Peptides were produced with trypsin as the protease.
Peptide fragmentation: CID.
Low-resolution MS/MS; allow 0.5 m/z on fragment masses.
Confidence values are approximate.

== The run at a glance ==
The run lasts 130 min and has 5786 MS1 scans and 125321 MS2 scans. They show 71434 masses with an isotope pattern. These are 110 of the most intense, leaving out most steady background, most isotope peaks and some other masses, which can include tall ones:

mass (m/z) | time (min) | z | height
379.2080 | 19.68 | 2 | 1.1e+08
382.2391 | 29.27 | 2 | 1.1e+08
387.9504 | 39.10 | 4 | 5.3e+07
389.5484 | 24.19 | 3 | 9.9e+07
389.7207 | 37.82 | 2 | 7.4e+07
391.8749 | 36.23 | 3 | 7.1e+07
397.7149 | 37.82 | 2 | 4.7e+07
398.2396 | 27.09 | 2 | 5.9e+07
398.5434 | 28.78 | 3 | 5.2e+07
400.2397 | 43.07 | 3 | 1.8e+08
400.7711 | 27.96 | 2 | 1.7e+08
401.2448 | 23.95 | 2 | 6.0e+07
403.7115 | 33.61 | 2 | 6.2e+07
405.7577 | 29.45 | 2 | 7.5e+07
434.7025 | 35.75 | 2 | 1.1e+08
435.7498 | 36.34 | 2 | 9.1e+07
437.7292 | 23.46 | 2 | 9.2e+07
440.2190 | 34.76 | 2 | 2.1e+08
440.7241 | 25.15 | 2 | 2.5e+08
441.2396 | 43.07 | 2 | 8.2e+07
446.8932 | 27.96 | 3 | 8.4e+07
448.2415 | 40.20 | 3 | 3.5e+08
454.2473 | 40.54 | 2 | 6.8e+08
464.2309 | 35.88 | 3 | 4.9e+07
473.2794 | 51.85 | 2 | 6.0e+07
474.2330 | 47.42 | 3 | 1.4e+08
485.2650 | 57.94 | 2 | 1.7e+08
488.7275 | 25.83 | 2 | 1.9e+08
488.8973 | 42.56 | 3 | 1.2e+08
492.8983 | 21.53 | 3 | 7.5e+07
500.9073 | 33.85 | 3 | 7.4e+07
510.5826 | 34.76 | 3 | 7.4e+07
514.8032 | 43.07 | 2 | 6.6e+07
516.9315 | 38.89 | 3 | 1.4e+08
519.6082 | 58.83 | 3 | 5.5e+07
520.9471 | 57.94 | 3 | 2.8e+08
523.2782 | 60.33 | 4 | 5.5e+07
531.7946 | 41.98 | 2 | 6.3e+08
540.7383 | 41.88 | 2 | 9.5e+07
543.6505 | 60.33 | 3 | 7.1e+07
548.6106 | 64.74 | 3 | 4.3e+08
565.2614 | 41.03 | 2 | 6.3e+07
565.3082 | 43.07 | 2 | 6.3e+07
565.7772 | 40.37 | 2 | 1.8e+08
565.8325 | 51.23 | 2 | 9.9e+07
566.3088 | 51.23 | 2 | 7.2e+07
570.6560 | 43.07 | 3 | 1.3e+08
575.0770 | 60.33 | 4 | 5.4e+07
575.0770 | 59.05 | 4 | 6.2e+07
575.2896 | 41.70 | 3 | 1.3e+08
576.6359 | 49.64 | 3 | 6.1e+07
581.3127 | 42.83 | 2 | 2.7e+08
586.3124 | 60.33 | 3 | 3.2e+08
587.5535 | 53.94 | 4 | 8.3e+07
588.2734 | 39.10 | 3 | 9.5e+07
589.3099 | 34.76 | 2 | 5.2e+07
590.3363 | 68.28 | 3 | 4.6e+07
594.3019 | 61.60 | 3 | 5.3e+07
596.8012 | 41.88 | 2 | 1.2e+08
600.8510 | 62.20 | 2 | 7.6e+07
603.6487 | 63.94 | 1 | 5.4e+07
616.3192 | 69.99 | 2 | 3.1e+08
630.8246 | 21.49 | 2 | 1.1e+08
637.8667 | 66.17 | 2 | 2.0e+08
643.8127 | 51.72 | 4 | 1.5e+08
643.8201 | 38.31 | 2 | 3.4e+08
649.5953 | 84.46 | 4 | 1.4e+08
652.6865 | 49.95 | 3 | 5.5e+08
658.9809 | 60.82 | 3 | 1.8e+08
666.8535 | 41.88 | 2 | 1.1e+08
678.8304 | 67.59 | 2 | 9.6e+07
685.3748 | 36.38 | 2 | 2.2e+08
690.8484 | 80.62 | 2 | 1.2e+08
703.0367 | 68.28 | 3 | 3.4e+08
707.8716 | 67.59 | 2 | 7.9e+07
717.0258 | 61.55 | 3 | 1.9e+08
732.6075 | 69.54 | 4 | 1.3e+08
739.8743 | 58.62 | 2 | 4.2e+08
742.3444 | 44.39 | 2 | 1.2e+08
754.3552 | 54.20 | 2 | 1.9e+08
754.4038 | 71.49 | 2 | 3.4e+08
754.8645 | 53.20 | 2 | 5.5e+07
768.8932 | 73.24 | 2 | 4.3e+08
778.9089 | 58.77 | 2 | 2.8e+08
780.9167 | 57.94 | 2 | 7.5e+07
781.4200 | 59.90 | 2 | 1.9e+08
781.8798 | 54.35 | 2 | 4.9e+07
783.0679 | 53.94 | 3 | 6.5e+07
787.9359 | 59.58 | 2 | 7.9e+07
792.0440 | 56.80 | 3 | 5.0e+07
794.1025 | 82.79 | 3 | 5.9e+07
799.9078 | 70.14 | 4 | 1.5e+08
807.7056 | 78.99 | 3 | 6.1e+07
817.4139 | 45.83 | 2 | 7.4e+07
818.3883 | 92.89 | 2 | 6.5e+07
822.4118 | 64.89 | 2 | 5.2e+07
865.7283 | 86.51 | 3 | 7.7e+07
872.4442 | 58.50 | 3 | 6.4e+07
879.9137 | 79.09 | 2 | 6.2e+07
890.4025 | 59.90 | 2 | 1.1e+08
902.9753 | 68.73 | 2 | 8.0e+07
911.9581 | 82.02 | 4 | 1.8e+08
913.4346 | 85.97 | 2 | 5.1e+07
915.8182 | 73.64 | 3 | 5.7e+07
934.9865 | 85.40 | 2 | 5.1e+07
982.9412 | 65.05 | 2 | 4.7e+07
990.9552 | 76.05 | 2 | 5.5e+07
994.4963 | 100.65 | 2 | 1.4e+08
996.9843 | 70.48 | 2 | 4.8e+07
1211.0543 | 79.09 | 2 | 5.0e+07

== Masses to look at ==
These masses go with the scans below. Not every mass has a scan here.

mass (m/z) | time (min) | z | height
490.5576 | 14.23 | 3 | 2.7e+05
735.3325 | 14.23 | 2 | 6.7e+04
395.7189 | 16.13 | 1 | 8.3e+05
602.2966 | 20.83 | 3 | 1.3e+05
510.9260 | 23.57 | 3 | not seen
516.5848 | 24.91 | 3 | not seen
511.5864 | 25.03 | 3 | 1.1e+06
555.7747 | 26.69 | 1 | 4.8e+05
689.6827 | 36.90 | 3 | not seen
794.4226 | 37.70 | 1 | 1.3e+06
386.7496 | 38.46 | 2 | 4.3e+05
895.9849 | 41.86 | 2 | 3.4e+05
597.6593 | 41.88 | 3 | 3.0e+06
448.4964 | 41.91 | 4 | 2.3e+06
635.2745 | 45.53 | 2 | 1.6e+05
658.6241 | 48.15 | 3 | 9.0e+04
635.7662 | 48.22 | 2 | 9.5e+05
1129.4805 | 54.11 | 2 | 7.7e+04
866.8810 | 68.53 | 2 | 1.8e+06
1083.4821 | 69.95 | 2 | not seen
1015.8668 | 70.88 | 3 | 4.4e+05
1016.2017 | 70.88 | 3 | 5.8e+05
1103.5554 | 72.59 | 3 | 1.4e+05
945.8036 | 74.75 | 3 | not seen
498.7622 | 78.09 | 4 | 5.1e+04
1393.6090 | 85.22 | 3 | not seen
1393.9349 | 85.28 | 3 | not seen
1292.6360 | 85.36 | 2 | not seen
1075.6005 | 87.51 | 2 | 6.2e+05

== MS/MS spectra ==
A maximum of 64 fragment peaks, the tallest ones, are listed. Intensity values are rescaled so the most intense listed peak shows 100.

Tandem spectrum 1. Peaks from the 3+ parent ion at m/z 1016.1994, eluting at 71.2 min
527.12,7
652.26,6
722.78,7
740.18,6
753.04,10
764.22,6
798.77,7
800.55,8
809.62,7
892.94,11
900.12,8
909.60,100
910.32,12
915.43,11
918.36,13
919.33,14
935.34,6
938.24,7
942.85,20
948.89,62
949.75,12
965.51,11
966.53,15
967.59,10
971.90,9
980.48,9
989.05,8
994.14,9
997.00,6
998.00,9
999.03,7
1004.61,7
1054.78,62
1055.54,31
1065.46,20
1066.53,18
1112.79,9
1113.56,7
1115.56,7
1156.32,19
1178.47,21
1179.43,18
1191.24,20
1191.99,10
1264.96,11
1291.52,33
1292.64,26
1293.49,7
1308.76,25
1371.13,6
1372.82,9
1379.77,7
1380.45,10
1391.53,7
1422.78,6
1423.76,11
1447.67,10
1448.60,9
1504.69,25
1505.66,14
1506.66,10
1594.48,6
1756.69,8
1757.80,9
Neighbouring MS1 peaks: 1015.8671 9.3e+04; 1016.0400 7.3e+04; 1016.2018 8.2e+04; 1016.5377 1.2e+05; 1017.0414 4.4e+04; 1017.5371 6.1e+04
Rank 1: unknown

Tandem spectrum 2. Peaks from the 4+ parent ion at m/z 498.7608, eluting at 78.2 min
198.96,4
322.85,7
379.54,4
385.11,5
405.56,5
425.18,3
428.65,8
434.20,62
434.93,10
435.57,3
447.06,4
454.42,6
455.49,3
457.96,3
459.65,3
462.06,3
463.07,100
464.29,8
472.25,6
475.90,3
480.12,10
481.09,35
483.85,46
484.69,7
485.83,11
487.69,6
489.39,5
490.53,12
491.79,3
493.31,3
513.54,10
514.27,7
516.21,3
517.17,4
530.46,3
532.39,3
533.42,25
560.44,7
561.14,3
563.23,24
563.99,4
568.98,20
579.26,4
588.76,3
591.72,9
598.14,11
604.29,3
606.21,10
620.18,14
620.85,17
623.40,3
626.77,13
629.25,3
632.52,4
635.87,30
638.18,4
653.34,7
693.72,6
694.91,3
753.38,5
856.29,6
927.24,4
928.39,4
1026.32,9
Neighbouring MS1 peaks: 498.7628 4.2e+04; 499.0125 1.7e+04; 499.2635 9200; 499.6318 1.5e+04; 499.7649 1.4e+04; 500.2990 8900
Rank 1: ISFEEFCAVVGGLDIHKK, probability 99%
Fragment matches: [(434.20, "y8++"), (483.85, "y9++"), (533.42, "y10++"), (568.98, "y11++"), (463.07, "y13+++"), (598.14, "y16+++"), (606.21, "b5"), (856.29, "b7"), (428.65, "b7++"), (1026.32, "b9"), (513.54, "b9++"), (563.23, "b10++"), (591.72, "b11++"), (620.18, "b12++ or y12++")]

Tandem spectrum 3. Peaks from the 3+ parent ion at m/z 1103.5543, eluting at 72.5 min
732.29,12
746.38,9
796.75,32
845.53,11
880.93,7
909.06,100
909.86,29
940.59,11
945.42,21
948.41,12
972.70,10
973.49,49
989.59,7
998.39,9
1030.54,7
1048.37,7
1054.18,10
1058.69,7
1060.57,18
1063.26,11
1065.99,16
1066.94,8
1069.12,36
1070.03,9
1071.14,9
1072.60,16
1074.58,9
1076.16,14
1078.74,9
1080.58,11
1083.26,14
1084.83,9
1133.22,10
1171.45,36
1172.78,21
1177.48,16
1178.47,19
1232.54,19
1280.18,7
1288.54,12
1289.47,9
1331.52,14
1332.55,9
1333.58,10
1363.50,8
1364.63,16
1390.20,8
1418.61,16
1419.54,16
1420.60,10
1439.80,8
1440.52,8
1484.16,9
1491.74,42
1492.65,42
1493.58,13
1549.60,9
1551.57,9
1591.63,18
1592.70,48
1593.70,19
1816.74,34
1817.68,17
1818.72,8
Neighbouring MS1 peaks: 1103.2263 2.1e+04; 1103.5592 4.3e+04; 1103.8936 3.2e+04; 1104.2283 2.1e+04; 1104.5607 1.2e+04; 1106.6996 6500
Rank 1: AFPSHLENPLASVQPGLMSC[+57.0215]PQTLSNTSPVK with an M+1 precursor, probability 90%
Fragment matches: [(732.29, "y7"), (845.53, "y8"), (1074.58, "y10"), (1171.45, "y11"), (1331.52, "y12"), (1418.61, "y13"), (1549.60, "y14"), (1816.74, "y17"), (909.06, "y17++"), (1065.99, "y20++"), (998.39, "y28+++"), (1030.54, "y29+++"), (1177.48, "b11"), (1363.50, "b13"), (1491.74, "b14"), (746.38, "b14++"), (945.42, "b18++"), (1069.12, "b20++"), (1232.54, "b23++"), (1288.54, "b24++"), (1439.80, "b27++"), (1332.55, "y12 13C"), (1419.54, "y13 13C"), (1492.65, "b14 13C"), (1817.68, "y17 13C")]

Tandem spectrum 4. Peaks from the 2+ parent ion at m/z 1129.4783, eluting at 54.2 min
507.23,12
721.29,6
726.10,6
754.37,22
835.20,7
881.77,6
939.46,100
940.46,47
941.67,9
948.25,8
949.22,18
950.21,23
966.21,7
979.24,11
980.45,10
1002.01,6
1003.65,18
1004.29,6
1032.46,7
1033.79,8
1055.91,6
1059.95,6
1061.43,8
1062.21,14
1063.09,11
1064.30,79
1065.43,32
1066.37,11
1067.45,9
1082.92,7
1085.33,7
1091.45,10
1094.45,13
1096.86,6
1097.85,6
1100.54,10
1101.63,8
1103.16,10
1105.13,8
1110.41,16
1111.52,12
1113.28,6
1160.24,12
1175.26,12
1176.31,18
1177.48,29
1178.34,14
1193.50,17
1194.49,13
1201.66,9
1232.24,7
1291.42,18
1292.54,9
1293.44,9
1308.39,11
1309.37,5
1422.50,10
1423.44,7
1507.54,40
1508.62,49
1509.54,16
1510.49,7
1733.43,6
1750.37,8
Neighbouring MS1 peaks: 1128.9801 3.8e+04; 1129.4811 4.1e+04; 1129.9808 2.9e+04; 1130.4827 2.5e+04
Rank 1: EGIC[+57.0215]GSC[+57.0215]AMNIN[+0.9840]GGNTLAC[+57.0215]TR with an M+1 precursor, probability 90%
Fragment matches: [(507.23, "y4"), (721.29, "y6"), (949.22, "y9"), (1064.30, "y10"), (1177.48, "y11"), (1291.42, "y12"), (979.24, "y18++"), (966.21, "b9"), (1193.50, "b11"), (1308.39, "b12"), (1750.37, "b17"), (948.25, "b9-H2O"), (1062.21, "b10-H2O"), (1175.26, "b11-H2O"), (1176.31, "b11-NH3"), (1733.43, "b17-NH3"), (1422.50, "y13 or b14"), (1063.09, "b10-H2O 13C"), (1065.43, "y10 13C"), (1178.34, "y11 13C"), (1194.49, "b11 13C"), (1292.54, "y12 13C"), (1309.37, "b12 13C")]

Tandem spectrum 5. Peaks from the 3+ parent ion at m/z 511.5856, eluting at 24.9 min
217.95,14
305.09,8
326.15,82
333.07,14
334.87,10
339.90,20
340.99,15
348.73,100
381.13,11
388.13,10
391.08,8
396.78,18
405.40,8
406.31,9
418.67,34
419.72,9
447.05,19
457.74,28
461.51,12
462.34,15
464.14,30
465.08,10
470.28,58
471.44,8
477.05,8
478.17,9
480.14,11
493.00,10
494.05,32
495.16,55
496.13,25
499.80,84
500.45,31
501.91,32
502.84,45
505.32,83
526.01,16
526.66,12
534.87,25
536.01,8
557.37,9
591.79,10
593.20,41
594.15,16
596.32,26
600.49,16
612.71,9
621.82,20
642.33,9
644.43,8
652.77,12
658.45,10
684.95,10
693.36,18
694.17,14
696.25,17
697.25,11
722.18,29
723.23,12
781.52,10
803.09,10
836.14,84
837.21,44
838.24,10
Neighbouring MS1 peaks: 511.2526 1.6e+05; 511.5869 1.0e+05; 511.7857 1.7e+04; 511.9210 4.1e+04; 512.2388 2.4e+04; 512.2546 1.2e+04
Rank 1: KVLGNPSNEEMN[+0.9840]AK with an M+1 precursor, probability 90%
Fragment matches: [(217.95, "y2"), (333.07, "y3"), (464.14, "y4"), (593.20, "y5"), (722.18, "y6"), (836.14, "y7"), (418.67, "y7++"), (462.34, "y8++"), (596.32, "y11++"), (652.77, "y12++"), (305.09, "b6++"), (696.25, "b7"), (348.73, "b7++"), (470.28, "b9++"), (534.87, "b10++"), (600.49, "b11++"), (381.13, "b4-NH3"), (693.36, "b13++ or y13-H2O++"), (505.32, "precursor-H2O+++"), (465.08, "y4 13C"), (594.15, "y5 13C"), (723.23, "y6 13C"), (837.21, "y7 13C")]

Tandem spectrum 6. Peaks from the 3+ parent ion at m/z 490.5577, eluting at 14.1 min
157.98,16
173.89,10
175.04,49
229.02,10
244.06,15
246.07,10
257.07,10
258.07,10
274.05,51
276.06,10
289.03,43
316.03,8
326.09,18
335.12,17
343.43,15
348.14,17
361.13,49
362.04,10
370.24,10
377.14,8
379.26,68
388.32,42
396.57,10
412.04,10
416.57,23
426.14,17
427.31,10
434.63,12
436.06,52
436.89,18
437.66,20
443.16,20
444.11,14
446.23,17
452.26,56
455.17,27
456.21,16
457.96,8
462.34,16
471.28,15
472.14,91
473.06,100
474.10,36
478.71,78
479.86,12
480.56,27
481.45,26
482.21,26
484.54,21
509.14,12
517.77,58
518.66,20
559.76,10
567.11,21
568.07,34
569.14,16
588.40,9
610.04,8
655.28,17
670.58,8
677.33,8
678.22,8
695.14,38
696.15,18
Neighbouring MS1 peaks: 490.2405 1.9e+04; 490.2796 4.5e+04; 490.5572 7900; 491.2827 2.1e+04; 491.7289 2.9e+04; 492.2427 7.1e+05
Rank 1: RASSQSSAGAMTC[+57.0215]R, probability 99%
Fragment matches: [(175.04, "y1"), (335.12, "y2"), (436.06, "y3"), (567.11, "y4"), (695.14, "y6"), (388.32, "b8++"), (416.57, "b9++"), (452.26, "b10++"), (517.77, "b11++"), (568.07, "b12++"), (677.33, "y6-H2O"), (157.98, "b3++ or y1-NH3"), (436.89, "y3 13C"), (696.15, "y6 13C")]

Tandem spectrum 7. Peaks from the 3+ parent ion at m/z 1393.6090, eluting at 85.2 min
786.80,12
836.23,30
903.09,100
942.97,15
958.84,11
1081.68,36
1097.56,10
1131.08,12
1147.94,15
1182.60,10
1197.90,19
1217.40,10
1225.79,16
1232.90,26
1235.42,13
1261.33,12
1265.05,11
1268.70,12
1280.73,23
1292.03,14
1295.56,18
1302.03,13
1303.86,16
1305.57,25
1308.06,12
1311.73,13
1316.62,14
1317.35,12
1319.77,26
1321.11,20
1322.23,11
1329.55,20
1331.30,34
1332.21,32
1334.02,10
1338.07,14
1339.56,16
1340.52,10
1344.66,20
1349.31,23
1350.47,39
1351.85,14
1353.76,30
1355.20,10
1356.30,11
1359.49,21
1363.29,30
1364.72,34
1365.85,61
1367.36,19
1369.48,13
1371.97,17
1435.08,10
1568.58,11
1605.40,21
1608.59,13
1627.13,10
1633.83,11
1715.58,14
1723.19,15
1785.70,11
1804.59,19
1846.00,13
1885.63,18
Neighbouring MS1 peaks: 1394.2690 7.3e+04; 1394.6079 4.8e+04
Rank 1: LGLGIDEDDPTVDDTSAAVTEEMPPLEGDDDTSRMEEVD, probability 90%
Fragment matches: [(1081.68, "y9"), (1804.59, "y16"), (903.09, "y16++"), (1097.56, "y19++"), (1147.94, "y20++"), (1197.90, "y21++"), (1232.90, "y22++"), (1268.70, "y23++"), (1225.79, "b12"), (1785.70, "b18"), (942.97, "b19++"), (1350.47, "y12-H2O"), (1353.76, "y25-H2O++")]

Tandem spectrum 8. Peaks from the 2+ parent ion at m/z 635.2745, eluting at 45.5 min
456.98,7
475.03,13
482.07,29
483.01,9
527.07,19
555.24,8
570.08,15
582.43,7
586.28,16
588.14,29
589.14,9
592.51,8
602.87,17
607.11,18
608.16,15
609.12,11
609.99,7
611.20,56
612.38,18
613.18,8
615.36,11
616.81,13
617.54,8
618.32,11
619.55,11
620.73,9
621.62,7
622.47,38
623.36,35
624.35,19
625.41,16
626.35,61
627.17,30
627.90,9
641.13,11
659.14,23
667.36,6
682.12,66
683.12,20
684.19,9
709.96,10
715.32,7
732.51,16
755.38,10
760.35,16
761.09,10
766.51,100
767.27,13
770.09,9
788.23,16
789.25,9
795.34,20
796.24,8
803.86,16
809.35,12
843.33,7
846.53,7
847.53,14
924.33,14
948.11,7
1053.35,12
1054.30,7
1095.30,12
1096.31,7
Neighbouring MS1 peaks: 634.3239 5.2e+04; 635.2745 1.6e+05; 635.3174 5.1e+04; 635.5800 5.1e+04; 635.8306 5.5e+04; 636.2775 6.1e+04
Rank 1: SEEELAEC[+57.0215]FR, probability 99%
Fragment matches: [(482.07, "y3"), (611.20, "y4"), (682.12, "y5"), (795.34, "y6"), (924.33, "y7"), (1053.35, "y8"), (475.03, "b4"), (588.14, "b5"), (659.14, "b6"), (788.23, "b7"), (948.11, "b8"), (1095.30, "b9"), (456.98, "b4-H2O"), (570.08, "b5-H2O"), (641.13, "b6-H2O"), (626.35, "precursor-H2O++"), (483.01, "y3 13C"), (589.14, "b5 13C"), (612.38, "y4 13C"), (683.12, "y5 13C"), (789.25, "b7 13C"), (796.24, "y6 13C"), (1054.30, "y8 13C"), (1096.31, "b9 13C")]

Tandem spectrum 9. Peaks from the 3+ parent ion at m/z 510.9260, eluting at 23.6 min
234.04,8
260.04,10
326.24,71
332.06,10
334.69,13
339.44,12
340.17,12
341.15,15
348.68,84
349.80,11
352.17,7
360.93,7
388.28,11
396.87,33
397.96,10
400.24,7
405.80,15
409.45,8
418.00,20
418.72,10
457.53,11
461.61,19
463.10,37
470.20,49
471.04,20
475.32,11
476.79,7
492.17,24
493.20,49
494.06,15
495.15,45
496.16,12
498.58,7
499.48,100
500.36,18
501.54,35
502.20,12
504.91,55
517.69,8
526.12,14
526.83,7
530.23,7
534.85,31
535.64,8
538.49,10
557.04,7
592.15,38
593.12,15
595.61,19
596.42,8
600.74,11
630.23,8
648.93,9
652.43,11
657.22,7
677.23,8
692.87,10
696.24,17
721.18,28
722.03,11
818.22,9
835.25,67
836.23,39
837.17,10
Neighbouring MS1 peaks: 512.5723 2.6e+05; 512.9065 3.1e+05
Rank 1: KVLGNPSNEEMNAK, probability 99%
Fragment matches: [(332.06, "y3"), (463.10, "y4"), (592.15, "y5"), (721.18, "y6"), (835.25, "y7"), (418.00, "y7++"), (595.61, "y11++"), (652.43, "y12++"), (341.15, "b3"), (696.24, "b7"), (348.68, "b7++"), (405.80, "b8++"), (470.20, "b9++"), (534.85, "b10++"), (657.22, "b12++"), (818.22, "y7-NH3"), (495.15, "b5-NH3"), (692.87, "b13++ or y13-H2O++"), (504.91, "precursor-H2O+++"), (496.16, "b5-NH3 13C"), (593.12, "y5 13C"), (722.03, "y6 13C"), (836.23, "y7 13C")]

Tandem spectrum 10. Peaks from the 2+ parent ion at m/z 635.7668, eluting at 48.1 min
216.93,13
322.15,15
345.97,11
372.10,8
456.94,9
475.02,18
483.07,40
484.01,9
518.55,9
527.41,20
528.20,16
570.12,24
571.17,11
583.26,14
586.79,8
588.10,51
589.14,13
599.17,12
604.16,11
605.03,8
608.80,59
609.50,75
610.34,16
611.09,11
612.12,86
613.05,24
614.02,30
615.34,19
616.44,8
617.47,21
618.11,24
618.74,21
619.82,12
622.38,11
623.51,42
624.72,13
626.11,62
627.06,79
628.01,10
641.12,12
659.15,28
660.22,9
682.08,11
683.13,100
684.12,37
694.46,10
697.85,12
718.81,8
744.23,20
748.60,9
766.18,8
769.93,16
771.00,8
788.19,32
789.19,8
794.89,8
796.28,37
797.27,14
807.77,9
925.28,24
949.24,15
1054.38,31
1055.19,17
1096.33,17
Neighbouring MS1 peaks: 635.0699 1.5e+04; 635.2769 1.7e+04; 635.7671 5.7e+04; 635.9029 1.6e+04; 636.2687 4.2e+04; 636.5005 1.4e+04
Rank 1: no confident match

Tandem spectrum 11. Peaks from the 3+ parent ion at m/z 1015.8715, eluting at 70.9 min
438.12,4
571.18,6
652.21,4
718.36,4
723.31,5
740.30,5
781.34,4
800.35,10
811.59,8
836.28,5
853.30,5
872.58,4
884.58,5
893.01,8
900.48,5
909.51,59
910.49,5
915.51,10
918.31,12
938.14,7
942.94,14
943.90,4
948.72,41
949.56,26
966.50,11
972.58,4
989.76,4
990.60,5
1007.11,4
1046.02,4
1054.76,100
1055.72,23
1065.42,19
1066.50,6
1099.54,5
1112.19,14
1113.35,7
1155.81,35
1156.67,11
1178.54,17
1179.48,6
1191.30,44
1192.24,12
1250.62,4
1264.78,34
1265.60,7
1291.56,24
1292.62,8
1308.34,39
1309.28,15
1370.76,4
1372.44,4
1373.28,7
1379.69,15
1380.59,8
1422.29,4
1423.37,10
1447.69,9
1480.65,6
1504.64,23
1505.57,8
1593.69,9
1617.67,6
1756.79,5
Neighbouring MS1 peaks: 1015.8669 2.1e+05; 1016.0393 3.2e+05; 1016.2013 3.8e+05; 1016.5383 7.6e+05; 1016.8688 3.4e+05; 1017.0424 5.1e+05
Rank 1: EATESFASDPILYRPVAVALDTKGPEIR, probability 99%
Fragment matches: [(571.18, "y5"), (800.35, "y7"), (915.51, "y8"), (1099.54, "y10"), (811.59, "y15++"), (893.01, "y16++"), (1054.76, "y19++"), (1112.19, "y20++"), (1155.81, "y21++"), (1191.30, "y22++"), (1264.78, "y23++"), (1308.34, "y24++"), (872.58, "y24+++"), (1423.37, "y26++"), (1379.69, "b26++"), (718.36, "b7-H2O"), (1370.76, "b26-H2O++")]

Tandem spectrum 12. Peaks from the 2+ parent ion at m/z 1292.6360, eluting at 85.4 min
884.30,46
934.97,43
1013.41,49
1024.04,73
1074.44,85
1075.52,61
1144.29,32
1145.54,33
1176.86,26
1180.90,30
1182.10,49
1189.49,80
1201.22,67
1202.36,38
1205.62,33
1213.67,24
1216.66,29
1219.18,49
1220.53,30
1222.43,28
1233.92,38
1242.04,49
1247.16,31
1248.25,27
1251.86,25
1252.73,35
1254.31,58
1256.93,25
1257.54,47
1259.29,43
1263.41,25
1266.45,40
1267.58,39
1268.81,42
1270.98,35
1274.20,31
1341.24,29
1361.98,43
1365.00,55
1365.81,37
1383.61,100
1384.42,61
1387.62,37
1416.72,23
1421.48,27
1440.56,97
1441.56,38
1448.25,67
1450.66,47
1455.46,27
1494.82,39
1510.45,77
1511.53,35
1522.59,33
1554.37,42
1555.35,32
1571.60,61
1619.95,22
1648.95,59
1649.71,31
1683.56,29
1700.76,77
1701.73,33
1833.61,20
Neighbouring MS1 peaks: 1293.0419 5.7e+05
Rank 1: QKPDGVFQEDGPVIHQEMIGGFR, probability 90%
Fragment matches: [(1074.44, "y9"), (1383.61, "y12"), (1440.56, "y13"), (1144.29, "b10"), (1075.52, "y9 13C"), (1384.42, "y12 13C"), (1441.56, "y13 13C")]

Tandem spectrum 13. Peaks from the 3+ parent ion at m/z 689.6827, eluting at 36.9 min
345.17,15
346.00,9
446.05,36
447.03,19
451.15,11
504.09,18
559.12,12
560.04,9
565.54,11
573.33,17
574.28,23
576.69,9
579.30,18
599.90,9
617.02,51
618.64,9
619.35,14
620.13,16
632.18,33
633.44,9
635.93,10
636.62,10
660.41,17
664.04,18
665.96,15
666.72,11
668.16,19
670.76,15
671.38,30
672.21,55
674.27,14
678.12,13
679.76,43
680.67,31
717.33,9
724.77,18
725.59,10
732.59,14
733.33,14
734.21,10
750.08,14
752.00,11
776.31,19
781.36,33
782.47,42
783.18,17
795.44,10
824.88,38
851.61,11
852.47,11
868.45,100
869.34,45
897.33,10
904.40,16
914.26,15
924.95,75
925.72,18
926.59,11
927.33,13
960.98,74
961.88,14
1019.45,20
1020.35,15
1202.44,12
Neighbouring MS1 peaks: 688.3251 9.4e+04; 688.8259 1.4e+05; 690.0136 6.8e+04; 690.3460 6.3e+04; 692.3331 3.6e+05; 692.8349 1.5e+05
Rank 1: AFLSSPEHVNRPIN[+0.9840]GN[+0.9840]GKQ, probability 90%; AFLSSPEHVNRPIN[+0.9840]GNGKQ[+0.9840], probability 5%
Fragment matches under the best match: [(504.09, "y5"), (619.35, "y6"), (599.90, "y11++"), (781.36, "y14++"), (824.88, "y15++"), (924.95, "y17++"), (617.02, "y17+++"), (724.77, "b13++"), (782.47, "b14++"), (960.98, "b18++"), (446.05, "y12+++ or b12+++"), (579.30, "y16+++ or b16+++"), (668.16, "y12++ or b12++"), (868.45, "y16++ or b16++")]

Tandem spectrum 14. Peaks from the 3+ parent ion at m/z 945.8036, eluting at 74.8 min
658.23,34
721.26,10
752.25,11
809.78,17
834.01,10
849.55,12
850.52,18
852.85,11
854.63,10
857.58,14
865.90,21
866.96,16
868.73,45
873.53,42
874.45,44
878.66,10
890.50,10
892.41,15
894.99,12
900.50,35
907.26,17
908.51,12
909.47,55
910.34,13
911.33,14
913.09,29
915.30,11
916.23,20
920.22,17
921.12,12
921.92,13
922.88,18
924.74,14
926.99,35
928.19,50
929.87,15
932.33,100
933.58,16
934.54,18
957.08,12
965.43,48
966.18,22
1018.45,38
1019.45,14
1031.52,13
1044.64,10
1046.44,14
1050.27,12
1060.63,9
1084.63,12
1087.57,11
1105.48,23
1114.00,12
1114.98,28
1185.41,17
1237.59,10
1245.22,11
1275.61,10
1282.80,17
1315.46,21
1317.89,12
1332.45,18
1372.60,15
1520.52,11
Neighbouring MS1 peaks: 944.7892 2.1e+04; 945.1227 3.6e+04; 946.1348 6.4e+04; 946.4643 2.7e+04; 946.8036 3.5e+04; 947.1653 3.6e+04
Rank 1: QAYHEINTDLFMGPLSPSLSAESSLK, probability 99%
Fragment matches: [(721.26, "y7"), (1018.45, "y10"), (1105.48, "y11"), (658.23, "y13++"), (1372.60, "y14"), (1185.41, "b10"), (1332.45, "b11"), (1520.52, "b13"), (809.78, "b14++"), (865.90, "b15++"), (909.47, "b16++"), (1245.22, "b23++"), (900.50, "b16-H2O++"), (873.53, "y17-H2O++ or y24-H2O+++"), (1315.46, "b11-NH3 or y13"), (1019.45, "y10 13C")]

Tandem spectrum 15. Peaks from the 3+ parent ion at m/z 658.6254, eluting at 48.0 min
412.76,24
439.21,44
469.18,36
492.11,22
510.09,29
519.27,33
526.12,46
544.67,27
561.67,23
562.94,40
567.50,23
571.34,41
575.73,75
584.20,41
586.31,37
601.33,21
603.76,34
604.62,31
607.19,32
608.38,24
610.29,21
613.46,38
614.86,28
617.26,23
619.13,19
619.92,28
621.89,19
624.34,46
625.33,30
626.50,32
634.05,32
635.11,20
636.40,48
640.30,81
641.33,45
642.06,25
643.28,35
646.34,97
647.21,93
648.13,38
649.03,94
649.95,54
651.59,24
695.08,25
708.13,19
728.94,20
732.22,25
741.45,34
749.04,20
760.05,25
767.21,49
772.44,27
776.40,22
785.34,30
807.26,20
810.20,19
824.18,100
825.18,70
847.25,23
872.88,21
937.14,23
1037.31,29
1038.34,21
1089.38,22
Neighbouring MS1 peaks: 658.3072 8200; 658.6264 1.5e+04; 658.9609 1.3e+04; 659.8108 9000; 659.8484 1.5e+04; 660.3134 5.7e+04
Rank 1: KEFVDGMTELGC[+57.0215]DSTER, probability 99%
Fragment matches: [(492.11, "y4"), (607.19, "y5"), (767.21, "y6"), (824.18, "y7"), (412.76, "y7++"), (469.18, "y8++"), (584.20, "y10++"), (619.13, "b5"), (1037.31, "b9"), (519.27, "b9++"), (575.73, "b10++"), (601.33, "b5-H2O"), (776.40, "b14-H2O++ or y14-H2O++"), (785.34, "y14++ or b14++"), (807.26, "b7 or y7-NH3"), (1038.34, "b9 13C")]

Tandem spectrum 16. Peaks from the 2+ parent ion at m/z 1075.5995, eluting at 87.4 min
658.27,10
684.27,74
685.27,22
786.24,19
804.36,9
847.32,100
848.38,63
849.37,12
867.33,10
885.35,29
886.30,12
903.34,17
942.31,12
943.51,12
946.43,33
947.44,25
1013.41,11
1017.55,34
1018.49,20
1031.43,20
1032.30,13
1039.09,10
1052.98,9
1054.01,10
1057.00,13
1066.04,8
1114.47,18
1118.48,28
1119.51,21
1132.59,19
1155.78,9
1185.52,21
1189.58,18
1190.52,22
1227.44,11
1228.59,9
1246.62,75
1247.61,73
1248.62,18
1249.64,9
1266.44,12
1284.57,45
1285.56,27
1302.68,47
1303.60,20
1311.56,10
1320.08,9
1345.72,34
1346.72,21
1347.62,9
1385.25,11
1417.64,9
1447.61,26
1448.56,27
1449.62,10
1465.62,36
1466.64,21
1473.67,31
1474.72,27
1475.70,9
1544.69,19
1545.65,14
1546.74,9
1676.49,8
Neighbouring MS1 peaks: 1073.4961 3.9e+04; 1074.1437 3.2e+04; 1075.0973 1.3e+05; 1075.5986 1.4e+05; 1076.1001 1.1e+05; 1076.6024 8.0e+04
Rank 1: SPPIPLAKVDATEQTDLAKR, probability 90%
Fragment matches: [(1132.59, "y10"), (1247.61, "y11"), (804.36, "b8"), (903.34, "b9"), (1190.52, "b12"), (1447.61, "b14"), (658.27, "b7-H2O"), (885.35, "b9-H2O"), (1302.68, "b13-NH3"), (886.30, "b9-H2O 13C"), (1248.62, "y11 13C"), (1303.60, "b13-NH3 13C"), (1448.56, "b14 13C")]

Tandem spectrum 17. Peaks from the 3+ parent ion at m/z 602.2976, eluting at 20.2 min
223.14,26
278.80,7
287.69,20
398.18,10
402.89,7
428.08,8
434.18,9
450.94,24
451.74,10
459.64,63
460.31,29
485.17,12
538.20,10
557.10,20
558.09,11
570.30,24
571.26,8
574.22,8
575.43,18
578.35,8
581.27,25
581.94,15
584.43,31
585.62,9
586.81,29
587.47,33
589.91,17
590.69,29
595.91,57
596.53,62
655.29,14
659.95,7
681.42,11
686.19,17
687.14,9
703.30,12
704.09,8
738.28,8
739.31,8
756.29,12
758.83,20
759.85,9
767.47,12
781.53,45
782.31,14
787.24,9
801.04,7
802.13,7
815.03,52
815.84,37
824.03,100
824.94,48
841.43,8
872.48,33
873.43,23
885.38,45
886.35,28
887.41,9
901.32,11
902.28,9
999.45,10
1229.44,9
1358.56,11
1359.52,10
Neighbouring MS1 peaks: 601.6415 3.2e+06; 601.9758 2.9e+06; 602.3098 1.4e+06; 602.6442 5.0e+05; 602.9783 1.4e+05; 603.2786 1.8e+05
Rank 1: RLQ[+0.9840]SIGTEN[+0.9840]TEENRR, probability 85%; RLQSIGTENTEEN[+0.9840]RR with an M+1 precursor, probability 5%
Fragment matches under the best match: [(223.14, "y3++"), (574.22, "y4"), (287.69, "y4++"), (703.30, "y5"), (460.31, "y7++"), (575.43, "y9++"), (738.28, "b13++"), (278.80, "y4-H2O++"), (581.27, "b5-H2O"), (596.53, "precursor-H2O+++")]

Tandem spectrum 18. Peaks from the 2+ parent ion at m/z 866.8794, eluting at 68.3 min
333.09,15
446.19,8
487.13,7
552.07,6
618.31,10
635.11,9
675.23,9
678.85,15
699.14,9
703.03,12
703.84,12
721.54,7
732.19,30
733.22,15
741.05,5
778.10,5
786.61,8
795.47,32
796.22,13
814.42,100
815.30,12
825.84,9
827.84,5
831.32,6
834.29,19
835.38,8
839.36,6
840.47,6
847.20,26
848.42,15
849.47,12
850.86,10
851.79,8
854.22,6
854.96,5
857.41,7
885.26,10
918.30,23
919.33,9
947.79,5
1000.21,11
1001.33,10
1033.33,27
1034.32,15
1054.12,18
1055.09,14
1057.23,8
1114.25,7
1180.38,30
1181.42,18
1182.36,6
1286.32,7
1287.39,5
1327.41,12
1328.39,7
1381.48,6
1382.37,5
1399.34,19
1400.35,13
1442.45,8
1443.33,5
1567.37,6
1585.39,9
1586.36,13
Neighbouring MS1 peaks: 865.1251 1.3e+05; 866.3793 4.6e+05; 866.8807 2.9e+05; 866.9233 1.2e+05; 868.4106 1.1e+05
Rank 1: no reliable match

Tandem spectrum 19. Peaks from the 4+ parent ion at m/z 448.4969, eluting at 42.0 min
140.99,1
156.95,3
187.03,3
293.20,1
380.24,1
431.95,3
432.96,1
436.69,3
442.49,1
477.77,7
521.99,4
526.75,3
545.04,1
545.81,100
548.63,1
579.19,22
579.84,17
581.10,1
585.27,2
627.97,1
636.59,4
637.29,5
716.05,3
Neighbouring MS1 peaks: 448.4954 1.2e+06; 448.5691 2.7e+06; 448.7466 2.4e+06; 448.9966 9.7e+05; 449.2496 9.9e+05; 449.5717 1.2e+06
Rank 1: GVGFGLVDSEKDAAVAKK, probability 90%
Fragment matches: [(716.05, "y14++"), (477.77, "y14+++"), (526.75, "y15+++"), (156.95, "b2")]

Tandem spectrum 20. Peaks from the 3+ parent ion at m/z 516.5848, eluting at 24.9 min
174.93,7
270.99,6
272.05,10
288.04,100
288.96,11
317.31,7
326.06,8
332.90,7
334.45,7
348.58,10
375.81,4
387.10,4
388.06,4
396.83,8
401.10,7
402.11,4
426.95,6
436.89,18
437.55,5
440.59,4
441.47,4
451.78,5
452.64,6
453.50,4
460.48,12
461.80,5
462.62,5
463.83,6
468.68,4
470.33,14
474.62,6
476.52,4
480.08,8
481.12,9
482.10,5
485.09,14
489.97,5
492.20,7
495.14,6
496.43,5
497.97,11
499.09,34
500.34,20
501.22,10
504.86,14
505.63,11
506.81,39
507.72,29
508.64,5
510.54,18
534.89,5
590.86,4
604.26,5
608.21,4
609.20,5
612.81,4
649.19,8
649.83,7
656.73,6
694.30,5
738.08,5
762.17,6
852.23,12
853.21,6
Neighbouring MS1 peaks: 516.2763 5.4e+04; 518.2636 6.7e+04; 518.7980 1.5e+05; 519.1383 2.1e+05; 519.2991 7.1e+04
Rank 1: KVLGNPSNEEM[+15.9949]N[+0.9840]AK, probability 35%
Fragment matches: [(480.08, "y4"), (738.08, "y6"), (852.23, "y7"), (604.26, "y11++"), (348.58, "b7++"), (608.21, "b11++"), (396.83, "b8-H2O++"), (470.33, "y8++ or b9++"), (510.54, "precursor-H2O+++"), (853.21, "y7 13C")]

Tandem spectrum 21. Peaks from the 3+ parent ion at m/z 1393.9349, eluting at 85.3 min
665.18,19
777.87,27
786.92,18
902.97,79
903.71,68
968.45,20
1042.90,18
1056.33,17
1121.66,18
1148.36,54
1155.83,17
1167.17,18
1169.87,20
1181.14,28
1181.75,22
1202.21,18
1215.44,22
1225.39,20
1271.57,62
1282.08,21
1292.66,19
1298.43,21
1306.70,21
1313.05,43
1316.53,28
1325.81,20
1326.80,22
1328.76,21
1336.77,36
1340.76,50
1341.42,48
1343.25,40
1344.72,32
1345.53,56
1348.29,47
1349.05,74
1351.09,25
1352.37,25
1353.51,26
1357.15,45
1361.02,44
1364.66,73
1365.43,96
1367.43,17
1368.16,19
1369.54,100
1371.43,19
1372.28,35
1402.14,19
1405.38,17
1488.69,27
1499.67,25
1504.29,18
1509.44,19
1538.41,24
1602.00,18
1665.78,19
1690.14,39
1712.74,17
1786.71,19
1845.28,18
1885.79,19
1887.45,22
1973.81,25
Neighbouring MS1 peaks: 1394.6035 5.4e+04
Rank 1: LGLGIDEDDPTVDDTSAAVTEEMPPLEGDDDTSRMEEVD with an M+1 precursor, probability 40%
Fragment matches: [(902.97, "y16++"), (968.45, "y17++"), (1148.36, "y20++"), (1340.76, "b13"), (1341.42, "b26++"), (1845.28, "b35++"), (1973.81, "b37++"), (1786.71, "y16-H2O")]

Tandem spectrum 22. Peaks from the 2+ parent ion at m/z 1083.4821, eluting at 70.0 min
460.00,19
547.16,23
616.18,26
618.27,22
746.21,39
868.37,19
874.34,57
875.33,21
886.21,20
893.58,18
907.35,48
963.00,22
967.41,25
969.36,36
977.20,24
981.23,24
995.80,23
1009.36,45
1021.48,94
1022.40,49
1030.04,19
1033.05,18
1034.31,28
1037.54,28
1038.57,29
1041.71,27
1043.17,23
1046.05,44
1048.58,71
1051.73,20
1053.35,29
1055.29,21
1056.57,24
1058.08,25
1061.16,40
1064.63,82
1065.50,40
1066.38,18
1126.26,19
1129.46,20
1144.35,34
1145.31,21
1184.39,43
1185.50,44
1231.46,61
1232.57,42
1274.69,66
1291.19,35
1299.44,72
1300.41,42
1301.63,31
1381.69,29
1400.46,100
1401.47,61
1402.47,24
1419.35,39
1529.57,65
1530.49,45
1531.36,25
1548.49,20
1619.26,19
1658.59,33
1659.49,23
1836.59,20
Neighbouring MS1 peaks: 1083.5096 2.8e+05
Rank 1: YDDIEETN[+0.9840]YFQQASELAK with an M+1 precursor, probability 90%
Fragment matches: [(460.00, "y4"), (547.16, "y5"), (618.27, "y6"), (746.21, "y7"), (874.34, "y8"), (1021.48, "y9"), (1184.39, "y10"), (1299.44, "y11"), (1400.46, "y12"), (1529.57, "y13"), (1658.59, "y14"), (886.21, "y15++"), (981.23, "b8"), (1144.35, "b9"), (1291.19, "b10"), (1419.35, "b11"), (1126.26, "b9-H2O"), (875.33, "y8 13C"), (1022.40, "y9 13C"), (1145.31, "b9 13C"), (1300.41, "y11 13C"), (1401.47, "y12 13C"), (1530.49, "y13 13C"), (1659.49, "y14 13C")]

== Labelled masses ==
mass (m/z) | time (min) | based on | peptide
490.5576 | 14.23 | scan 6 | RASSQSSAGAMTC[+57.0215]R
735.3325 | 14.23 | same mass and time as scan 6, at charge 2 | RASSQSSAGAMTC[+57.0215]R
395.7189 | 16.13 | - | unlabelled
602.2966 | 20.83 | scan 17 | RLQ[+0.9840]SIGTEN[+0.9840]TEENRR (modification uncertain)
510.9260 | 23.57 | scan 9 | KVLGNPSNEEMNAK
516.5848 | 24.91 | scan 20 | KVLGNPSNEEM[+15.9949]N[+0.9840]AK (only a guess)
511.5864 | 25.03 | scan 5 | KVLGNPSNEEMN[+0.9840]AK with an M+1 precursor
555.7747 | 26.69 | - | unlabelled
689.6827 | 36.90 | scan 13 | AFLSSPEHVNRPIN[+0.9840]GN[+0.9840]GKQ (site uncertain)
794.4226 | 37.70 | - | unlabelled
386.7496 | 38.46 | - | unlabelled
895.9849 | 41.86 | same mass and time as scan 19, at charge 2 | GVGFGLVDSEKDAAVAKK
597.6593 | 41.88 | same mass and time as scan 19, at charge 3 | GVGFGLVDSEKDAAVAKK
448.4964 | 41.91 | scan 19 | GVGFGLVDSEKDAAVAKK
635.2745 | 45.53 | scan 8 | SEEELAEC[+57.0215]FR
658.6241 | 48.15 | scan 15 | KEFVDGMTELGC[+57.0215]DSTER
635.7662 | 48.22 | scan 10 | unlabelled
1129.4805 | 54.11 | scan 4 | EGIC[+57.0215]GSC[+57.0215]AMNIN[+0.9840]GGNTLAC[+57.0215]TR with an M+1 precursor
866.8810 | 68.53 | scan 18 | unlabelled
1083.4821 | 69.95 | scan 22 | YDDIEETN[+0.9840]YFQQASELAK with an M+1 precursor
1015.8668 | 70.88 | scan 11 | EATESFASDPILYRPVAVALDTKGPEIR
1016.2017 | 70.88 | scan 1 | unlabelled
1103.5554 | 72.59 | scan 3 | AFPSHLENPLASVQPGLMSC[+57.0215]PQTLSNTSPVK with an M+1 precursor
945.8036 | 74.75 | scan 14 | QAYHEINTDLFMGPLSPSLSAESSLK
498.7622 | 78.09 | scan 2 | ISFEEFCAVVGGLDIHKK
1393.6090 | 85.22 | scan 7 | LGLGIDEDDPTVDDTSAAVTEEMPPLEGDDDTSRMEEVD
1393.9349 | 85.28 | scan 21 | LGLGIDEDDPTVDDTSAAVTEEMPPLEGDDDTSRMEEVD with an M+1 precursor (only a guess)
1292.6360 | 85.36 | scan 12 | QKPDGVFQEDGPVIHQEMIGGFR
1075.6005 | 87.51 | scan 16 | SPPIPLAKVDATEQTDLAKR